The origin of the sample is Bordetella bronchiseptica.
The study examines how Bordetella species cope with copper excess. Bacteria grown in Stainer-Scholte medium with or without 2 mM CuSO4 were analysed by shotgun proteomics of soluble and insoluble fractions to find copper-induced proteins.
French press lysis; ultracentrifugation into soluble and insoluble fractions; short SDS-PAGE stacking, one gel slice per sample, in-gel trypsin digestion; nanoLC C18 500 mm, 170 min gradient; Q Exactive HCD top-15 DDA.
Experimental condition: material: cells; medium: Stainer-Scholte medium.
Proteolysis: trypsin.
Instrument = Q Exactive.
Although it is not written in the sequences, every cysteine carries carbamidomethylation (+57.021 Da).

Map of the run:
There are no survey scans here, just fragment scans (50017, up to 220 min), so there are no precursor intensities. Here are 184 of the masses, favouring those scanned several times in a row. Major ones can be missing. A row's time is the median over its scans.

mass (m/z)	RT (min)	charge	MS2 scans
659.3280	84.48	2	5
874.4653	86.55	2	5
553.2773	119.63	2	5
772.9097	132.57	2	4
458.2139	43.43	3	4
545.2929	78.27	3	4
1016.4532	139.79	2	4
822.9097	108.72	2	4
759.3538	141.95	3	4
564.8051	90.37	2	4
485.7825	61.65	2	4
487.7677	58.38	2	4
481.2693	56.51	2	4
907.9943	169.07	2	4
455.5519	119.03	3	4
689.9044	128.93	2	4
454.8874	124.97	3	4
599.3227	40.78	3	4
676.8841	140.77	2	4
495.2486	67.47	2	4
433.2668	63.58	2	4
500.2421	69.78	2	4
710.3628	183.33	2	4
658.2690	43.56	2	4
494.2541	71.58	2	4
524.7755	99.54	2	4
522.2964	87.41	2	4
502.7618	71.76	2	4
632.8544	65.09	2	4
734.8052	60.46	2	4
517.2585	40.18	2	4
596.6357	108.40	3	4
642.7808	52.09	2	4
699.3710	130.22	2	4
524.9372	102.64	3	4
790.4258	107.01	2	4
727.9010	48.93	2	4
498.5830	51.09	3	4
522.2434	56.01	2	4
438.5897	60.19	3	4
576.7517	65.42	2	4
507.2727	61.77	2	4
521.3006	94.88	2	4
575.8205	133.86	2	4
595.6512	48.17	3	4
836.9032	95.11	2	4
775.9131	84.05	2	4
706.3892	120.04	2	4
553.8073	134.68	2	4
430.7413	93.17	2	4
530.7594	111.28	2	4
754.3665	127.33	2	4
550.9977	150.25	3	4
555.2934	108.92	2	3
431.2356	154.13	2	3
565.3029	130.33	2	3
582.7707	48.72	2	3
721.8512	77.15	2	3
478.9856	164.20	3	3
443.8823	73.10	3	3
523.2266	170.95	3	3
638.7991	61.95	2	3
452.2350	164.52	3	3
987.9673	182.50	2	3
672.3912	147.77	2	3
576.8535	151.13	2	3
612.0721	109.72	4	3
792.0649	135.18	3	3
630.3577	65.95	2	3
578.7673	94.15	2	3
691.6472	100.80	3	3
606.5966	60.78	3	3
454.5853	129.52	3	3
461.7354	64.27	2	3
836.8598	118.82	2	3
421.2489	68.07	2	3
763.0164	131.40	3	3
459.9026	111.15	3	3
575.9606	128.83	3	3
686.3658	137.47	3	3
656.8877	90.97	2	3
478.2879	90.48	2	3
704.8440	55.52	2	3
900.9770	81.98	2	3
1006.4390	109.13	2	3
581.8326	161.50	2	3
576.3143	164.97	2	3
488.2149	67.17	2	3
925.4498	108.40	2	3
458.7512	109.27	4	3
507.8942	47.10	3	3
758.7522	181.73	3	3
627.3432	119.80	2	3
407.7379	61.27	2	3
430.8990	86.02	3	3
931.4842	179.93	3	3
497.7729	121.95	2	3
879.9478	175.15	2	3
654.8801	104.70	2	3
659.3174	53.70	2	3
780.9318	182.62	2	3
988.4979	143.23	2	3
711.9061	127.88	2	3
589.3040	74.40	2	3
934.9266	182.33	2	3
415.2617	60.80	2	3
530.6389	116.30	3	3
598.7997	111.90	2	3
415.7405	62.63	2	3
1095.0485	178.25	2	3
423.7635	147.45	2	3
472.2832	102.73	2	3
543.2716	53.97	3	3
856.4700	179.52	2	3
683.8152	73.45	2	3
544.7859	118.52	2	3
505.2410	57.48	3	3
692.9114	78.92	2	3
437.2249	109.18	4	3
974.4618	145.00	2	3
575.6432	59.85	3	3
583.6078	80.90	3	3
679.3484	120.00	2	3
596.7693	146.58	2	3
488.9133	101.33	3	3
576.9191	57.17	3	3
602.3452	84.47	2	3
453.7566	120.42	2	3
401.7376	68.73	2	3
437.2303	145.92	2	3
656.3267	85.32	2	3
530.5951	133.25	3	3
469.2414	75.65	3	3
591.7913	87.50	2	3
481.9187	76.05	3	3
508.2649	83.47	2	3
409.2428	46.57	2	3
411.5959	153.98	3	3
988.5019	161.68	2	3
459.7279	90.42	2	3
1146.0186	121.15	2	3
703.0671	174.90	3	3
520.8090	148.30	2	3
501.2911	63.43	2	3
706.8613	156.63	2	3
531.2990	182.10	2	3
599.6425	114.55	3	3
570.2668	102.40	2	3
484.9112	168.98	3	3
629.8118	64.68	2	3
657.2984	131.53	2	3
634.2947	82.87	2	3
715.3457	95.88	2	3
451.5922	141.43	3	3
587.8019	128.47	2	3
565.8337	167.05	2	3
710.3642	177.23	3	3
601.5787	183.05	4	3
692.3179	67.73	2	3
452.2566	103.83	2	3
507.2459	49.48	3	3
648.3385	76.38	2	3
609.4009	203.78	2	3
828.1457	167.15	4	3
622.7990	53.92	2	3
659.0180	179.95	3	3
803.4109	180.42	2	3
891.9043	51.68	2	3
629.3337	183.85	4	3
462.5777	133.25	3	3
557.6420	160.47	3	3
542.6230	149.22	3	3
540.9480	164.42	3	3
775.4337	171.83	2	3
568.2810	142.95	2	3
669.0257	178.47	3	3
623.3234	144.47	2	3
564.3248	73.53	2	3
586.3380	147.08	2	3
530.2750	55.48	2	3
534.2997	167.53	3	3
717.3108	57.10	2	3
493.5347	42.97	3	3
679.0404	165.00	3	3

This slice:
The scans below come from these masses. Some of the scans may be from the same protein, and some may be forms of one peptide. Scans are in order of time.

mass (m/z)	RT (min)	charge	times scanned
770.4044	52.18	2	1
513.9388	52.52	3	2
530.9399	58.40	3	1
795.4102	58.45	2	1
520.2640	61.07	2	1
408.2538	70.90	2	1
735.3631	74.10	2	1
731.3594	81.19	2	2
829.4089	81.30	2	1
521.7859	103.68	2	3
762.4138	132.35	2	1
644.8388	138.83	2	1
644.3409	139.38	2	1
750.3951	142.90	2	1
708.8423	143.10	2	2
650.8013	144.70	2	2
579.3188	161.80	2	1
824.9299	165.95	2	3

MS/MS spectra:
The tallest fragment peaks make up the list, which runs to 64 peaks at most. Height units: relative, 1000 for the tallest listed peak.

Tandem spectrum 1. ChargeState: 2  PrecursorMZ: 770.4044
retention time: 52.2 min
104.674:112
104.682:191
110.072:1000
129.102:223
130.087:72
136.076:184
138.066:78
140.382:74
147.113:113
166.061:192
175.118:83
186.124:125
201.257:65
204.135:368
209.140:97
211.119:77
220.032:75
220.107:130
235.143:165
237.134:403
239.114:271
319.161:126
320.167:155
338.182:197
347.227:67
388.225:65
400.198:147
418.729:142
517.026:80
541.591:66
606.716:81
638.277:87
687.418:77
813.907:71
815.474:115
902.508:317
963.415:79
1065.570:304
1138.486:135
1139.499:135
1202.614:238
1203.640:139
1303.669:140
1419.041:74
Peak labels: 110.072 is imm. H, 136.076 is imm. Y, 175.118 is y1, 209.140 is a2, 211.119 is int. HT-28, 237.134 is b2, 239.114 is int. HT, 320.167 is b3-18, 338.182 is b3, 687.418 is y7, 815.474 is y8, 902.508 is y9, 1065.570 is y10, 1202.614 is y11, 1303.669 is y12
Best match: VHTHYSQAAVITGR - almost certain
Protein: DNA polymerase I (polA, A0ABR4REW5)

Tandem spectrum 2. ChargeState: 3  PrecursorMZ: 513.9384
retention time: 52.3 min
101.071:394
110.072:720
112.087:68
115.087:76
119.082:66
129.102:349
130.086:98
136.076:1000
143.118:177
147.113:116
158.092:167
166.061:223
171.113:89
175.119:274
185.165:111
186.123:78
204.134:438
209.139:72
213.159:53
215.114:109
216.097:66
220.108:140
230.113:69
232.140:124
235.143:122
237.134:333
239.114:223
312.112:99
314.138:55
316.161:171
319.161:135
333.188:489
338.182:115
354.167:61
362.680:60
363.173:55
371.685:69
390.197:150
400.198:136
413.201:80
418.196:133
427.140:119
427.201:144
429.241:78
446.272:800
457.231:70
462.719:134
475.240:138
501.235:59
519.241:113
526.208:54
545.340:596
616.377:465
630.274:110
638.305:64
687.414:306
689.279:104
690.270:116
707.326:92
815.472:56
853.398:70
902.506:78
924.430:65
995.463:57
The same neutral mass as scan 1, at another charge and at about the same time. Shared peaks include scan 1's b2, b3, y1, y7, y8 and y9.
Peak labels: 101.071 is imm. Q, 110.072 is imm. H, 112.087 is imm. R-17, 136.076 is imm. Y, 143.118 is int. AV-28, 158.092 is y1-17, 171.113 is int. AV, 175.119 is y1, 185.165 is int. VI-28, 209.139 is a2, 213.159 is int. VI, 215.114 is y2-17, 216.097 is int. SQ, 232.140 is y2, 237.134 is b2, 239.114 is int. HT, 316.161 is y3-17, 333.188 is y3, 338.182 is b3, 354.167 is b6-18^2+, 363.173 is b6^2+, 418.196 is b7-18^2+, 427.201 is b7^2+, 429.241 is y4-17, 446.272 is y4, 457.231 is b4-18, 462.719 is b8^2+, 475.240 is b4, 545.340 is y5, 616.377 is y6, 638.305 is b5, 687.414 is y7, 707.326 is b6-18, 815.472 is y8, 853.398 is b7, 902.506 is y9, 924.430 is b8, 995.463 is b9
Best match: VHTHYSQAAVITGR - almost certain
Protein: DNA polymerase I (polA, A0ABR4REW5)

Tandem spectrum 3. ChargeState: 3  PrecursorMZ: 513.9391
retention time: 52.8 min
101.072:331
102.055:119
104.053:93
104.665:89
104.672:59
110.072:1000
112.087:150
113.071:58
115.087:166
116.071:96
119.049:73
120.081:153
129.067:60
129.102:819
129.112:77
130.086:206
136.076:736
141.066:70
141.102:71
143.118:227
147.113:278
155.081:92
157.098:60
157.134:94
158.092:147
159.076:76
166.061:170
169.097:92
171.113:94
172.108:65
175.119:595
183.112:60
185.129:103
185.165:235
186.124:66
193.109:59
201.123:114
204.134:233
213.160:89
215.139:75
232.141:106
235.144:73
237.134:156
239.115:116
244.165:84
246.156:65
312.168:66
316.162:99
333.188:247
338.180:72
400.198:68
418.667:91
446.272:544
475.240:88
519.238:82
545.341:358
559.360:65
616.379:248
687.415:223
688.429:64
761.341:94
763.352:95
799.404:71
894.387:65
The same neutral mass as scan 1, in a different charge state. Shared peaks include that scan's b2, b3, y1 and y7.
Peak labels: 101.072 is imm. Q, 110.072 is imm. H, 112.087 is imm. R-17, 129.112 is imm. R, 136.076 is imm. Y, 141.066 is int. TG-18, 143.118 is int. AV-28, 158.092 is y1-17, 159.076 is int. TG, 171.113 is int. AV, 175.119 is y1, 185.165 is int. VI-28, 213.160 is int. VI, 215.139 is int. IT, 232.141 is y2, 237.134 is b2, 239.115 is int. HT, 316.162 is y3-17, 333.188 is y3, 338.180 is b3, 446.272 is y4, 475.240 is b4, 545.341 is y5, 616.379 is y6, 687.415 is y7
Best match: VHTHYSQAAVITGR - almost certain
Protein: DNA polymerase I (polA, A0ABR4REW5)

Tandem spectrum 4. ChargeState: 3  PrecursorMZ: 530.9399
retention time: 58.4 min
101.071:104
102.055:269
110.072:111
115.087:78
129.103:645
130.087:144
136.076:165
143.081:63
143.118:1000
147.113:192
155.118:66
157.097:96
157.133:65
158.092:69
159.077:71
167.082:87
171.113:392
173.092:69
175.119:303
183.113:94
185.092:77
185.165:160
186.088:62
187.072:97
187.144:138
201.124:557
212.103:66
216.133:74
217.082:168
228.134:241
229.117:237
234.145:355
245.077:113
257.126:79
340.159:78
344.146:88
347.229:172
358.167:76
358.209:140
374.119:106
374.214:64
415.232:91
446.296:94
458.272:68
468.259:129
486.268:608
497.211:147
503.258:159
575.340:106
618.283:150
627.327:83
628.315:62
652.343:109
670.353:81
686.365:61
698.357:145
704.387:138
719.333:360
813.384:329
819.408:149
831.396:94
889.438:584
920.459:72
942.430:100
Peak labels: 102.055 is imm. E, 129.103 is y1-18, 130.087 is y1-17, 147.113 is y1, 186.088 is int. AGG, 216.133 is y2-18, 234.145 is y2, 257.126 is int. AGGA, 347.229 is y3, 358.209 is b4, 374.119 is int. DEE, 415.232 is b5, 446.296 is y4, 458.272 is a6, 468.259 is b6-18, 486.268 is b6, 575.340 is y5, 652.343 is b8-18, 670.353 is b8, 686.365 is y6-18, 704.387 is y6, 819.408 is y7, 920.459 is y8
Best match: KTAGGAPSTDEEVLSK via the M+1 peak - almost certain
Protein: DNA polymerase I (polA, A0ABR4REW5)

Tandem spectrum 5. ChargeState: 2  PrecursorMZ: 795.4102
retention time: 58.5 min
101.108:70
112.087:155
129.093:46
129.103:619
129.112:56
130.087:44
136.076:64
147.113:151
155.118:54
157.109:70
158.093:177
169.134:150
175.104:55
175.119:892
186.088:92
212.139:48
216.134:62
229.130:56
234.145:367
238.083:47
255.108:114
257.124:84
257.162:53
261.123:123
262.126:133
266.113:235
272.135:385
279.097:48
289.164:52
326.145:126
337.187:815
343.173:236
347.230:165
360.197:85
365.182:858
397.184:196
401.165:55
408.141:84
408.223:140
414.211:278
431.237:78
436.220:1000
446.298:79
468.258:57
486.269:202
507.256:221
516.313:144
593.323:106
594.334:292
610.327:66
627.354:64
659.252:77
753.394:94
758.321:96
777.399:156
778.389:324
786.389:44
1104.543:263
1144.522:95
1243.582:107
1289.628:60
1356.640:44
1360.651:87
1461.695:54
Peak labels: 101.108 is a1, 129.103 is y1-18, 130.087 is y1-17, 147.113 is y1, 212.139 is b2-18, 216.134 is y2-18, 234.145 is y2, 347.230 is y3, 446.298 is y4, 468.258 is b6-18, 486.269 is b6, 753.394 is b9-18, 786.389 is parent-18^2+, 1104.543 is y10, 1144.522 is b12, 1243.582 is b13, 1289.628 is y13, 1360.651 is y14, 1461.695 is y15
Best match: KTAGGAPSTDEEVLSK - highly likely
Protein: DNA polymerase I (polA, A0ABR4REW5)

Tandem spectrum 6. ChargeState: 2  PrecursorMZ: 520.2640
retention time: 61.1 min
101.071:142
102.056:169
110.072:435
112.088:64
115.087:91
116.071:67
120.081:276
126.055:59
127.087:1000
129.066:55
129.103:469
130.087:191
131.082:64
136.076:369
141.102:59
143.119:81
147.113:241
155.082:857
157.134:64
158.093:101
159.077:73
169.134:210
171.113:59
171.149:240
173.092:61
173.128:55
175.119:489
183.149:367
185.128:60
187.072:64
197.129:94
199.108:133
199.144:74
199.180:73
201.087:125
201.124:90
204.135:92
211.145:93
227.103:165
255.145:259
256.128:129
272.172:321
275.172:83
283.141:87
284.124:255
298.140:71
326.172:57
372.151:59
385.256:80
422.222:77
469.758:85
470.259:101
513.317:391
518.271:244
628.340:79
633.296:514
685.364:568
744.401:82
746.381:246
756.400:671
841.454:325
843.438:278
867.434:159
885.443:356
Peak labels: 101.071 is imm. Q, 102.056 is imm. E, 112.088 is imm. R-17, 127.087 is a2, 129.066 is int. AG, 155.082 is b2, 158.093 is y1-17, 173.092 is int. EA-28, 175.119 is y1, 183.149 is int. LP-28, 199.108 is int. PE-28, 201.087 is int. EA, 211.145 is int. LP, 227.103 is int. PE, 255.145 is y2-17, 256.128 is a3, 272.172 is y2, 284.124 is b3, 298.140 is int. PEA, 372.151 is int. AGDQ, 385.256 is y3, 513.317 is y4, 628.340 is y5, 685.364 is y6, 756.400 is y7, 867.434 is y8-18, 885.443 is y8
Best match: GPEAGDQLPR - almost certain
Protein: DNA polymerase I (polA, A0ABR4REW5)

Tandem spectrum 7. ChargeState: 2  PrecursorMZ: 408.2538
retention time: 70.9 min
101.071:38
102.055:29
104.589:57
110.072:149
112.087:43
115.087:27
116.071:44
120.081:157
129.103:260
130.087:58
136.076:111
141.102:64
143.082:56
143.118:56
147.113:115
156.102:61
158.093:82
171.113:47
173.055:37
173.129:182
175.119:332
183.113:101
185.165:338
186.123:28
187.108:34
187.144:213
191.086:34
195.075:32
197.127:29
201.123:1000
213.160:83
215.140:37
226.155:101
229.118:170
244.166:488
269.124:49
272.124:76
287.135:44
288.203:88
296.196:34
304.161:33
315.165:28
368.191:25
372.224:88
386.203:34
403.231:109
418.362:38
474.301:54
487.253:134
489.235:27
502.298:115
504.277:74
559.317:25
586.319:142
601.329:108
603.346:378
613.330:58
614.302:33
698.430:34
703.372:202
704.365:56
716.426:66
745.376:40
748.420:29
Peak labels: 102.055 is imm. E, 112.087 is imm. R-17, 158.093 is y1-17, 175.119 is y1, 185.165 is a2, 213.160 is b2, 287.135 is y2-17, 296.196 is b3-18, 304.161 is y2, 386.203 is y3-17, 403.231 is y3, 502.298 is y4, 586.319 is y5-17, 603.346 is y5, 716.426 is y6
Best match: VLTVVER - almost certain
Protein: DNA polymerase I (polA, A0ABR4REW5)

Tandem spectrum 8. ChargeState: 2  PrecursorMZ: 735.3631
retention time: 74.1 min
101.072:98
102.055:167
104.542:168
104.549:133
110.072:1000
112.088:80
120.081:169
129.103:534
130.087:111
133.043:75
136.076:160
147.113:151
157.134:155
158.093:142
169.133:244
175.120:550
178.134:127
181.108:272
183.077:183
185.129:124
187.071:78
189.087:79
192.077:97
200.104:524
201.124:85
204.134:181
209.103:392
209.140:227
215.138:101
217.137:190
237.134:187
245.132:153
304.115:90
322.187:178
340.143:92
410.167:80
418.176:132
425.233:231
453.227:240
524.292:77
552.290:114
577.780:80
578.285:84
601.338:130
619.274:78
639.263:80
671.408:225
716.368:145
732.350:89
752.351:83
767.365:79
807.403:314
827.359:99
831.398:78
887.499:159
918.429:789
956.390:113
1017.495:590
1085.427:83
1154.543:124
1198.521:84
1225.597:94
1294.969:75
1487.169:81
Peak labels: 101.072 is imm. Q, 110.072 is imm. H, 112.088 is imm. R-17, 158.093 is y1-17, 175.120 is y1, 217.137 is a2, 245.132 is b2, 340.143 is int. MAH, 425.233 is a4, 453.227 is b4, 552.290 is b5, 577.780 is y10^2+, 578.285 is y10^2+ 13C, 601.338 is y5, 716.368 is y6, 831.398 is y7, 918.429 is y8, 1017.495 is y9, 1154.543 is y10, 1225.597 is y11
Best match: IMAHVSDDANLQR - almost certain
Protein: DNA polymerase I (polA, A0ABR4REW5)

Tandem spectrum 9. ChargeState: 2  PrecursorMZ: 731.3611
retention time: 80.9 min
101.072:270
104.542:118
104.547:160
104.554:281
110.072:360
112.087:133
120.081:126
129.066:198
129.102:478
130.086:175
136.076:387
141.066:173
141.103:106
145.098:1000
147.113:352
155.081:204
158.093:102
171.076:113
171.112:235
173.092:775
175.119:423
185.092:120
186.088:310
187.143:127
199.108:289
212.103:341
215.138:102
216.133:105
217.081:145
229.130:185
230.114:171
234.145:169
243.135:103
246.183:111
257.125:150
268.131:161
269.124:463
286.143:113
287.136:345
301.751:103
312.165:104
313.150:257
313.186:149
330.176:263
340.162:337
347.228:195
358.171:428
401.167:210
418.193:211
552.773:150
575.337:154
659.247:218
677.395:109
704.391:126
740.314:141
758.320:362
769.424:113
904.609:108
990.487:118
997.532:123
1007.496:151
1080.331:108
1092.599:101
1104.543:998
Against scan 5, the neutral mass is about 128.10 Da lighter. Recurring here: scan 5's y1, y2, y3 and y10. Moved by the same mass: that scan's b6 to 358.171 (b5 here).
Peak labels: 101.072 is int. AG-28, 129.066 is int. AG, 129.102 is y1-18, 130.086 is y1-17, 145.098 is a2, 147.113 is y1, 155.081 is b2-18, 173.092 is b2, 185.092 is int. PS, 186.088 is int. AGG, 212.103 is b3-18, 216.133 is y2-18, 217.081 is int. TD, 230.114 is b3, 234.145 is y2, 257.125 is int. AGGA, 269.124 is b4-18, 287.136 is b4, 313.150 is int. GAPS, 330.176 is a5, 340.162 is b5-18, 347.228 is y3, 358.171 is b5, 401.167 is int. PSTD, 552.773 is y10^2+, 575.337 is y5, 659.247 is int. PSTDEE, 704.391 is y6, 740.314 is b9-18, 758.320 is b9, 1007.496 is y9, 1104.543 is y10
Best match: TAGGAPSTDEEVLSK - highly likely
Protein: DNA polymerase I (polA, A0ABR4REW5)

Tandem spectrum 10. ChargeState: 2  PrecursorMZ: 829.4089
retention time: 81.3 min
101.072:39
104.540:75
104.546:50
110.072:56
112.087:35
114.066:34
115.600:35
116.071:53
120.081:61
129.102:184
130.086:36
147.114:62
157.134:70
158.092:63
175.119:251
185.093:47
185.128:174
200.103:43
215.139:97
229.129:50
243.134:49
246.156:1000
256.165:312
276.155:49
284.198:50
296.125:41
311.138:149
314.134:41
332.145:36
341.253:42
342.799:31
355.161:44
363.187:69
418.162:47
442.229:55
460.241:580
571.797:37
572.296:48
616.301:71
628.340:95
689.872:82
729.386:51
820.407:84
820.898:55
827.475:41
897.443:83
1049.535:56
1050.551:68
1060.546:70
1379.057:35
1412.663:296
Peak labels: 101.072 is imm. Q, 112.087 is imm. R-17, 158.092 is y1-17, 175.119 is y1, 215.139 is a2, 229.129 is y2-17, 243.134 is b2, 246.156 is y2, 571.797 is y10^2+, 572.296 is y10^2+ 13C, 616.301 is y6, 729.386 is y7, 820.407 is parent-18^2+, 820.898 is parent-17^2+, 1412.663 is b13
Best match: ELTGDQERLPTGDAR - highly likely
Protein: DNA polymerase I (polA, A0ABR4REW5)

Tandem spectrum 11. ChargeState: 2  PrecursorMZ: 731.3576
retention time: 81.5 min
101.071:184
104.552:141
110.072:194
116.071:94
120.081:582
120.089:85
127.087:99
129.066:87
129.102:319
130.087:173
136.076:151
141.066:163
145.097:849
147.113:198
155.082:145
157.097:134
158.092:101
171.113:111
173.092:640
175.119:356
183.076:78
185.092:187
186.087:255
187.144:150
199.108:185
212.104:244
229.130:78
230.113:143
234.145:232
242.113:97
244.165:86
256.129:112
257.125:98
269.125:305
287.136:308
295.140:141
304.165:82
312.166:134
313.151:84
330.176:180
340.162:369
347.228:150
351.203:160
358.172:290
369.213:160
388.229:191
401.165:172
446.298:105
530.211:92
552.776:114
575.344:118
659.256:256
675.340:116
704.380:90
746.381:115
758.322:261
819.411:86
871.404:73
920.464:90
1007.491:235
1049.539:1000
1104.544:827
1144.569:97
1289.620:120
The same precursor as scan 9. Recurring here: that scan's y1, y2, y3, y5, y6, y9, y10 and y10^2+.
Peak labels: 101.071 is int. AG-28, 129.066 is int. AG, 129.102 is y1-18, 130.087 is y1-17, 145.097 is a2, 147.113 is y1, 155.082 is b2-18, 157.097 is int. PS-28, 173.092 is b2, 185.092 is int. PS, 186.087 is int. AGG, 212.104 is b3-18, 230.113 is b3, 234.145 is y2, 256.129 is int. APS, 257.125 is int. AGGA, 269.125 is b4-18, 287.136 is b4, 313.151 is int. GAPS, 330.176 is a5, 340.162 is b5-18, 347.228 is y3, 358.172 is b5, 401.165 is int. PSTD, 446.298 is y4, 530.211 is int. PSTDE, 552.776 is y10^2+, 575.344 is y5, 659.256 is int. PSTDEE, 704.380 is y6, 819.411 is y7, 920.464 is y8, 1007.491 is y9, 1104.544 is y10, 1289.620 is y13
Best match: TAGGAPSTDEEVLSK - almost certain
Protein: DNA polymerase I (polA, A0ABR4REW5)

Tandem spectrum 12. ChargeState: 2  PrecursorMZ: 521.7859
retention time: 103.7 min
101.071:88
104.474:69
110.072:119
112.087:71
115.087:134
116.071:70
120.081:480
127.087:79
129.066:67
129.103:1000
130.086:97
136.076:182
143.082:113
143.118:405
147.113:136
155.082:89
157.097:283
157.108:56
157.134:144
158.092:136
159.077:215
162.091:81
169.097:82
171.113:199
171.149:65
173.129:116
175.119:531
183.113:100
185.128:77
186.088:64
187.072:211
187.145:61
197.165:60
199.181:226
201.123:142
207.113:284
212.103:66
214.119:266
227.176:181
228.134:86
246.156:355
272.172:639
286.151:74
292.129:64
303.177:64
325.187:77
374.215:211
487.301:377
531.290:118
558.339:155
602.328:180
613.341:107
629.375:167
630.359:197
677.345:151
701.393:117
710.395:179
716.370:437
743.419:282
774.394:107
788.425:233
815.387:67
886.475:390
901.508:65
Peak labels: 101.071 is imm. Q, 112.087 is imm. R-17, 129.103 is a2, 157.097 is b2, 157.108 is y1-18, 158.092 is y1-17, 175.119 is y1, 214.119 is b3, 286.151 is y2-17, 303.177 is y2, 374.215 is y3, 487.301 is y4, 602.328 is y5, 716.370 is y6, 886.475 is y8
Best match: GVGLNDLAQR - almost certain
Protein: DNA polymerase I (polA, A0ABR4REW5)

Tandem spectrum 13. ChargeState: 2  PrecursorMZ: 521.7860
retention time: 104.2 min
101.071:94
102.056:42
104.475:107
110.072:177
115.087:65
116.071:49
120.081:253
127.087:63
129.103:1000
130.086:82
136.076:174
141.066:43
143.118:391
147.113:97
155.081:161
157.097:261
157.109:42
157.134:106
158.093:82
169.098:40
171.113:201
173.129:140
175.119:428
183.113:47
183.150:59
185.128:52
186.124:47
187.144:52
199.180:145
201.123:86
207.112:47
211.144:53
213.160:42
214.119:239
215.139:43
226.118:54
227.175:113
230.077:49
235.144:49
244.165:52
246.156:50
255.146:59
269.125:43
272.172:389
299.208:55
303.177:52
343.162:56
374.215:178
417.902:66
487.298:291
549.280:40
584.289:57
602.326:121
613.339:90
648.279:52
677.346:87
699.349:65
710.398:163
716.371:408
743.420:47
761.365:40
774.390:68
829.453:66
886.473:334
Same precursor as scan 12. Shared peaks include that scan's b3, y1, y2, y3, y4, y5, y6 and y8.
Peak labels: 101.071 is imm. Q, 129.103 is a2, 143.118 is int. GL-28, 157.097 is b2, 157.109 is y1-18, 157.134 is int. LA-28, 158.093 is y1-17, 171.113 is int. GL, 175.119 is y1, 185.128 is int. LA, 186.124 is a3, 214.119 is b3, 230.077 is int. ND, 303.177 is y2, 343.162 is int. LND, 374.215 is y3, 487.298 is y4, 602.326 is y5, 699.349 is y6-17, 716.371 is y6, 829.453 is y7, 886.473 is y8
Best match: GVGLNDLAQR - almost certain
Protein: DNA polymerase I (polA, A0ABR4REW5)

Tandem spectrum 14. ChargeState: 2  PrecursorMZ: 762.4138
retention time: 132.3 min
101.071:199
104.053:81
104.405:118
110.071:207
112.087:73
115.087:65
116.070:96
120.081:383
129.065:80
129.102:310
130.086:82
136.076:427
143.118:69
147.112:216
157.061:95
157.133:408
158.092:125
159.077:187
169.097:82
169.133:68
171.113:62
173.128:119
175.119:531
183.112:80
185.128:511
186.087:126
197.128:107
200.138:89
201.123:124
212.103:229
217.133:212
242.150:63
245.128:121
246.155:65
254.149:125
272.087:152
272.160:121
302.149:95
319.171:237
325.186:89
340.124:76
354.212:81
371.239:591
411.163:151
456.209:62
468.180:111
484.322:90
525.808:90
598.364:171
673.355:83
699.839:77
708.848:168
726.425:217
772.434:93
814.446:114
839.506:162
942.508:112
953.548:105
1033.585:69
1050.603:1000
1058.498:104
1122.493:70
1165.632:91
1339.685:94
Peak labels: 101.071 is imm. Q, 112.087 is imm. R-17, 157.133 is a2, 158.092 is y1-17, 159.077 is int. AS, 169.133 is int. PV-28, 175.119 is y1, 185.128 is b2, 197.128 is int. PV, 212.103 is int. PN, 242.150 is int. LQ, 254.149 is b3-18, 272.160 is b3, 325.186 is int. PNL, 354.212 is y3-17, 371.239 is y3, 456.209 is b5-18, 484.322 is y4, 525.808 is y9^2+, 598.364 is y5, 726.425 is y6, 839.506 is y7, 953.548 is y8, 1033.585 is y9-17, 1050.603 is y9, 1165.632 is y10, 1339.685 is y12
Best match: LASSDPNLQNIPVR - almost certain
Protein: DNA polymerase I (polA, A0ABR4REW5)

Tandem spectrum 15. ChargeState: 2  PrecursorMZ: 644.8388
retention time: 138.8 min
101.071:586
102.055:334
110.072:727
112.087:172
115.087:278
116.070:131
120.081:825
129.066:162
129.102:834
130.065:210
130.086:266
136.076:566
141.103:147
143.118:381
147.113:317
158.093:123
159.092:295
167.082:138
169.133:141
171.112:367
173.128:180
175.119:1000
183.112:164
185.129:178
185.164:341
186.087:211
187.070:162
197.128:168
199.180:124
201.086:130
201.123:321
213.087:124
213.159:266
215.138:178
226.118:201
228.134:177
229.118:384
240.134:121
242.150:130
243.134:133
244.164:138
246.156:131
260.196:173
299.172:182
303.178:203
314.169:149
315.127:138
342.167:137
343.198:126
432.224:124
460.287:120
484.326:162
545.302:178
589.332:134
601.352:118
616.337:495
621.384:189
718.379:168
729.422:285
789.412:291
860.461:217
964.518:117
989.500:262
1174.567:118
Peak labels: 101.071 is imm. Q, 102.055 is imm. E, 112.087 is imm. R-17, 143.118 is a2, 158.093 is y1-17, 171.112 is b2, 175.119 is y1, 299.172 is b3, 303.178 is y2, 314.169 is int. ALE, 315.127 is int. GQE, 432.224 is y3, 545.302 is y4, 616.337 is y5, 729.422 is y6, 860.461 is y7, 989.500 is y8, 1174.567 is y10
Best match: LGQEMLALEQR via the M+1 peak - almost certain
Protein: DNA polymerase I (polA, A0ABR4REW5)

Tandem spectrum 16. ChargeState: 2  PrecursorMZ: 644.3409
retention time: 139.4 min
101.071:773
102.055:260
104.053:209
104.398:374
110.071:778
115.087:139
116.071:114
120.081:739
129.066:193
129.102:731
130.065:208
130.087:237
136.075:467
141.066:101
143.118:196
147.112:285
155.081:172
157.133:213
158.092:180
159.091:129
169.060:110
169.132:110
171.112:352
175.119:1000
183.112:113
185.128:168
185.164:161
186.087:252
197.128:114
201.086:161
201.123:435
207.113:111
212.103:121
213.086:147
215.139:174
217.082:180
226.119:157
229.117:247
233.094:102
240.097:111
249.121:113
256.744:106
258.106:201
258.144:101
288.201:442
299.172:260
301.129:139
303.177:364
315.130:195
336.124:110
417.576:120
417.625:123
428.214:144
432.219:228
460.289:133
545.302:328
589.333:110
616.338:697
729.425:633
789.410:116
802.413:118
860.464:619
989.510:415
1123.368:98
Peak labels: 101.071 is imm. Q, 102.055 is imm. E, 104.053 is imm. M, 143.118 is a2, 158.092 is y1-17, 171.112 is b2, 175.119 is y1, 299.172 is b3, 303.177 is y2, 315.130 is int. GQE, 428.214 is b4, 432.219 is y3, 545.302 is y4, 616.338 is y5, 729.425 is y6, 860.464 is y7, 989.510 is y8
Best match: LGQEMLALEQR - almost certain
Protein: DNA polymerase I (polA, A0ABR4REW5)

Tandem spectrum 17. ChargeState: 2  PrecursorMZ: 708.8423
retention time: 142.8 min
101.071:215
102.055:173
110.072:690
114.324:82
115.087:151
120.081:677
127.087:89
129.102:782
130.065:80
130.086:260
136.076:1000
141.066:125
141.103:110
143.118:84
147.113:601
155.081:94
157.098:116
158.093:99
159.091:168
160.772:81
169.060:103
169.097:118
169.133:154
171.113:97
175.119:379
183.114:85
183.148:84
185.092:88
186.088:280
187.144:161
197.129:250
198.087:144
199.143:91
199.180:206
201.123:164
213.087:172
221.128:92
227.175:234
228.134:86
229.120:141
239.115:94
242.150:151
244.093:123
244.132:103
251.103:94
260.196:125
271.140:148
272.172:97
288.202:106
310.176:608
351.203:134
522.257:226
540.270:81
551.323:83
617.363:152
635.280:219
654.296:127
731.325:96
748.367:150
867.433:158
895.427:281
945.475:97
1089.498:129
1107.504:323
Peak labels: 120.081 is imm. F, 129.102 is y1-18, 130.086 is y1-17, 136.076 is imm. Y, 147.113 is y1, 221.128 is a2, 310.176 is y2, 522.257 is y4, 635.280 is b5, 748.367 is b6, 867.433 is a7, 895.427 is b7, 1089.498 is b9-18, 1107.504 is b9
Best match: TFRDDLFPDYK - almost certain
Protein: DNA polymerase I (polA, A0ABR4REW5)

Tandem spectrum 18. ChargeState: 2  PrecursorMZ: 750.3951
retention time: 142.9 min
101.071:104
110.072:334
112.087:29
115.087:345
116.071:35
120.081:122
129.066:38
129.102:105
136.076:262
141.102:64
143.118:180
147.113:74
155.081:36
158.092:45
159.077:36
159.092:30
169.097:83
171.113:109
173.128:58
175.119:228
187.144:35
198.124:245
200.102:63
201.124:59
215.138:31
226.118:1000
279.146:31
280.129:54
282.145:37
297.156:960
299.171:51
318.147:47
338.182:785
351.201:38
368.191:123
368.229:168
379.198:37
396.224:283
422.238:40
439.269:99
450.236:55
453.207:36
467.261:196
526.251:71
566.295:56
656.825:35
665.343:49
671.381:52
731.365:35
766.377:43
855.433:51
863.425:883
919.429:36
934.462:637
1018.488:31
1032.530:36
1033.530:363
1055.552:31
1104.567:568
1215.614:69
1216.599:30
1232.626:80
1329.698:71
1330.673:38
Peak labels: 101.071 is imm. Q, 112.087 is imm. R-17, 136.076 is imm. Y, 141.102 is int. AP-28, 143.118 is a2, 158.092 is y1-17, 169.097 is int. AP, 171.113 is b2, 175.119 is y1, 198.124 is int. PQ-28, 200.102 is int. QA, 226.118 is int. PQ, 297.156 is int. PQA, 299.171 is int. QAV, 338.182 is y2, 368.229 is a4, 379.198 is b4-17, 396.224 is b4, 439.269 is a5, 450.236 is b5-17, 453.207 is y3, 467.261 is b5, 526.251 is int. PAELD, 566.295 is y4, 656.825 is y12-17^2+, 665.343 is y12^2+, 766.377 is y6, 863.425 is y7, 934.462 is y8, 1033.530 is y9, 1104.567 is y10, 1232.626 is y11
Best match: AVPQAVAPAELDYR - almost certain
Protein: DNA polymerase I (polA, A0ABR4REW5)

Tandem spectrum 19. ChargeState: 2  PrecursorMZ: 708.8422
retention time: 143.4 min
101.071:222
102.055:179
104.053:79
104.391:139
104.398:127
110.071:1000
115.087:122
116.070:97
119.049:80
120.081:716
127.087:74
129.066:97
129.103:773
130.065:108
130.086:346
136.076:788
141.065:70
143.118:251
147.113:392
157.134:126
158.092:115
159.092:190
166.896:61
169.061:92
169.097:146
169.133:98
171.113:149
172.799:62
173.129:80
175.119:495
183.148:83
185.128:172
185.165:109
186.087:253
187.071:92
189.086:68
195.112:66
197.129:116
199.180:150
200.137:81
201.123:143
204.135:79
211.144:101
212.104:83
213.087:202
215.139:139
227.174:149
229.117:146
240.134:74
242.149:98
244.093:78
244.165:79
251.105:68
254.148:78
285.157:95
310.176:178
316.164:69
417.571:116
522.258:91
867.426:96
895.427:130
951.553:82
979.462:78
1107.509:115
The same precursor as scan 17. Recurring here: that scan's b7, b9, y1, y2 and y4.
Peak labels: 120.081 is imm. F, 129.103 is y1-18, 130.086 is y1-17, 136.076 is imm. Y, 147.113 is y1, 310.176 is y2, 522.258 is y4, 895.427 is b7, 1107.509 is b9
Best match: TFRDDLFPDYK - highly likely
Protein: DNA polymerase I (polA, A0ABR4REW5)

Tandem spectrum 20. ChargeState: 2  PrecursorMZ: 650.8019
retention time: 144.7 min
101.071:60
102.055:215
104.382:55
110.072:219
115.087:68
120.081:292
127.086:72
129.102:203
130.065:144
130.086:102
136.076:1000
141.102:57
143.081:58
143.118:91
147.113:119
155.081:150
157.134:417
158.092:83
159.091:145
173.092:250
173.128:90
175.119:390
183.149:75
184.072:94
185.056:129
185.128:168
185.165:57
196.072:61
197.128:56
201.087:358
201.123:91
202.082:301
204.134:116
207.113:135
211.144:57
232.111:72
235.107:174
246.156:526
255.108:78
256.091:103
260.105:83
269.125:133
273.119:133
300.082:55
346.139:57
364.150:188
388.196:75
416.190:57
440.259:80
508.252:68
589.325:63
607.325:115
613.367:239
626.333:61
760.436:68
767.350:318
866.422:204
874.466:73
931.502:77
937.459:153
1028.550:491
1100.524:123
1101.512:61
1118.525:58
Peak labels: 102.055 is imm. E, 120.081 is imm. F, 136.076 is imm. Y, 158.092 is y1-17, 173.092 is a2, 175.119 is y1, 201.087 is b2, 207.113 is int. YA-28, 232.111 is int. VC-28, 235.107 is int. YA, 246.156 is y2, 260.105 is int. VC, 346.139 is b3-18, 364.150 is b3, 508.252 is y4, 607.325 is y5, 767.350 is y6, 866.422 is y7, 937.459 is y8, 1100.524 is y9
Best match: AEYAVCVFDAR - almost certain
Protein: DNA polymerase I (polA, A0ABR4REW5)
Another precursor seems to contribute: NSAPGNFPLIDR (2+, m/z 650.84): 202.082 is b2, 273.119 is b3, 613.367 is y5, 760.436 is y6, 931.502 is y8, 1028.550 is y9

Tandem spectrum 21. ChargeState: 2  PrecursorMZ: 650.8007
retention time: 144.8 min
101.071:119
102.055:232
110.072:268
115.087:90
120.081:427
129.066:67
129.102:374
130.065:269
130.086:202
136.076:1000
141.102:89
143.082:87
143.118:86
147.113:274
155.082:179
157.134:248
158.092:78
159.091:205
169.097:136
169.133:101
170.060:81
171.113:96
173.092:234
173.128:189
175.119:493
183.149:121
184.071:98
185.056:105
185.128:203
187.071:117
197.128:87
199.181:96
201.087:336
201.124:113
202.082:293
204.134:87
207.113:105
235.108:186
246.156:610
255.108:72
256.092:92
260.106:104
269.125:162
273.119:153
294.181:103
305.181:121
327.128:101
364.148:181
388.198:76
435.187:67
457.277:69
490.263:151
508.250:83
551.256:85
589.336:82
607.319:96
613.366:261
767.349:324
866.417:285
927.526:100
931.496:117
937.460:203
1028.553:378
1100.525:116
Same precursor as scan 20 and at about the same time. The peaks in common include that scan's y1, y2, y4, y5, y6, y7, y8 and y9.
Peak labels: 102.055 is imm. E, 120.081 is imm. F, 136.076 is imm. Y, 158.092 is y1-17, 173.092 is a2, 175.119 is y1, 201.087 is b2, 246.156 is y2, 364.148 is b3, 435.187 is b4, 508.250 is y4, 607.319 is y5, 767.349 is y6, 866.417 is y7, 937.460 is y8, 1100.525 is y9
Best match: AEYAVCVFDAR - almost certain
Protein: DNA polymerase I (polA, A0ABR4REW5)
Another precursor seems to contribute: NSAPGNFPLIDR (2+, m/z 650.84): 202.082 is b2, 273.119 is b3, 613.366 is y5, 931.496 is y8, 1028.553 is y9

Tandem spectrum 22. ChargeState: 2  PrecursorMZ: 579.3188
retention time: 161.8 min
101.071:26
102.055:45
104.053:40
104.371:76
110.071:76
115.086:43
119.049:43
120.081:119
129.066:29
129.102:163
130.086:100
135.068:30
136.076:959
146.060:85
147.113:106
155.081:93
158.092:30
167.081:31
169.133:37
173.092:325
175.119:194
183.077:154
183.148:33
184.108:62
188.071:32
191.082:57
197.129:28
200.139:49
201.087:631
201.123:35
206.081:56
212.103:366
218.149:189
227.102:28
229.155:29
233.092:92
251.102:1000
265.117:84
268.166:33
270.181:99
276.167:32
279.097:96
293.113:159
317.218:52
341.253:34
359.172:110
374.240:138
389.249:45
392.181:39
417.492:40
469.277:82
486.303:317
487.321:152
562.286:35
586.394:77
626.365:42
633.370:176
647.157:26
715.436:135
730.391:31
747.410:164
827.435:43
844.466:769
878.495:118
Peak labels: 102.055 is a1, 120.081 is imm. F, 158.092 is y1-17, 173.092 is a2, 175.119 is y1, 183.077 is b2-18, 201.087 is b2, 276.167 is y2, 359.172 is int. PNF, 389.249 is y3, 469.277 is y4-17, 486.303 is y4, 633.370 is y5, 730.391 is y6-17, 747.410 is y6, 827.435 is y7-17, 844.466 is y7
Best match: EAIPNFPLTR - almost certain
Protein: DNA polymerase I (polA, A0ABR4REW5)
Another precursor seems to contribute: DYYEVLGVAK (2+, m/z 578.80): 147.113 is y1, 218.149 is y2, 279.097 is b2, 317.218 is y3, 374.240 is y4, 487.321 is y5, 586.394 is y6, 715.436 is y7, 878.495 is y8

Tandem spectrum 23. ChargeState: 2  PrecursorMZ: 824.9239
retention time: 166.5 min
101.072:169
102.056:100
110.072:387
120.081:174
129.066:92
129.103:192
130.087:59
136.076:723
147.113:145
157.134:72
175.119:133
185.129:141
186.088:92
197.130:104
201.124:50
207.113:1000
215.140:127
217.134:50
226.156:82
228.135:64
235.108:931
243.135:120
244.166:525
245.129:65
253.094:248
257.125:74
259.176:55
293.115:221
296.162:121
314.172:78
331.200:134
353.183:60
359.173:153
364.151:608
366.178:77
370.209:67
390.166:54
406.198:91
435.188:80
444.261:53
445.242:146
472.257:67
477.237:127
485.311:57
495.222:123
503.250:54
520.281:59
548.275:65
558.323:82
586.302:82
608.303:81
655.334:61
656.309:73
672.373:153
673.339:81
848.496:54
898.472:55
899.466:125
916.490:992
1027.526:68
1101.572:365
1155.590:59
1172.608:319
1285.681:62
Peak labels: 101.072 is imm. Q, 102.056 is imm. E, 120.081 is imm. F, 129.066 is int. AG, 129.103 is y1-18, 130.087 is y1-17, 136.076 is imm. Y, 147.113 is y1, 157.134 is int. LA-28, 185.129 is int. LA, 186.088 is int. GQ, 207.113 is a2, 215.140 is int. EL-28, 217.134 is int. PF-28, 226.156 is y2-18, 228.135 is int. NL, 235.108 is b2, 243.135 is int. EL, 244.166 is y2, 245.129 is int. PF, 257.125 is int. AGQ, 293.115 is int. YE, 314.172 is y3-17, 331.200 is y3, 359.173 is int. PFN, 364.151 is b3, 370.209 is int. LAGQ, 406.198 is int. YEL, 445.242 is y4, 472.257 is int. PFNL, 477.237 is b4, 520.281 is a5, 548.275 is b5, 558.323 is y5, 586.302 is int. PFNLN, 672.373 is y6, 898.472 is y8-18, 899.466 is y8-17, 916.490 is y8, 1027.526 is y9-17, 1101.572 is y10, 1155.590 is y11-17, 1172.608 is y11, 1285.681 is y12
Best match: AYELAGQPFNLNSPK - almost certain
Protein: DNA polymerase I (polA, A0ABR4REW5)

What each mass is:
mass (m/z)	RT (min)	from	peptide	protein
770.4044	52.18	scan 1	VHTHYSQAAVITGR	polA
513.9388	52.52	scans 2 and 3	VHTHYSQAAVITGR	polA
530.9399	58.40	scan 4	KTAGGAPSTDEEVLSK via the M+1 peak	polA
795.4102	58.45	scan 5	KTAGGAPSTDEEVLSK	polA
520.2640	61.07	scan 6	GPEAGDQLPR	polA
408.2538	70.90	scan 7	VLTVVER	polA
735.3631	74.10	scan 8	IMAHVSDDANLQR	polA
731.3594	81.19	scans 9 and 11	TAGGAPSTDEEVLSK	polA
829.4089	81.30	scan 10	ELTGDQERLPTGDAR	polA
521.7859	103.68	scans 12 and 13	GVGLNDLAQR	polA
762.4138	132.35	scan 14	LASSDPNLQNIPVR	polA
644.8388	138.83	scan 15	LGQEMLALEQR via the M+1 peak	polA
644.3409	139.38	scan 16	LGQEMLALEQR	polA
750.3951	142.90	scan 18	AVPQAVAPAELDYR	polA
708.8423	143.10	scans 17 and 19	TFRDDLFPDYK	polA
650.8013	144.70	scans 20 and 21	AEYAVCVFDAR	polA
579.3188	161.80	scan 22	EAIPNFPLTR	polA
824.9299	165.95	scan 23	AYELAGQPFNLNSPK	polA

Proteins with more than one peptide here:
- Scans 1, 2, 3, 4, 5, 6, 7, 8, 9, 10, 11, 12, 13, 14, 15, 16, 17, 18, 19, 20, 21, 22 and 23: 15 peptides of DNA polymerase I (polA, A0ABR4REW5). These scans cover residues 82-92, 95-105, 258-267, 313-341, 399-408, 464-473, 544-550, 567-592, 609-624, 663-690 and 720-732 of its 935 residues.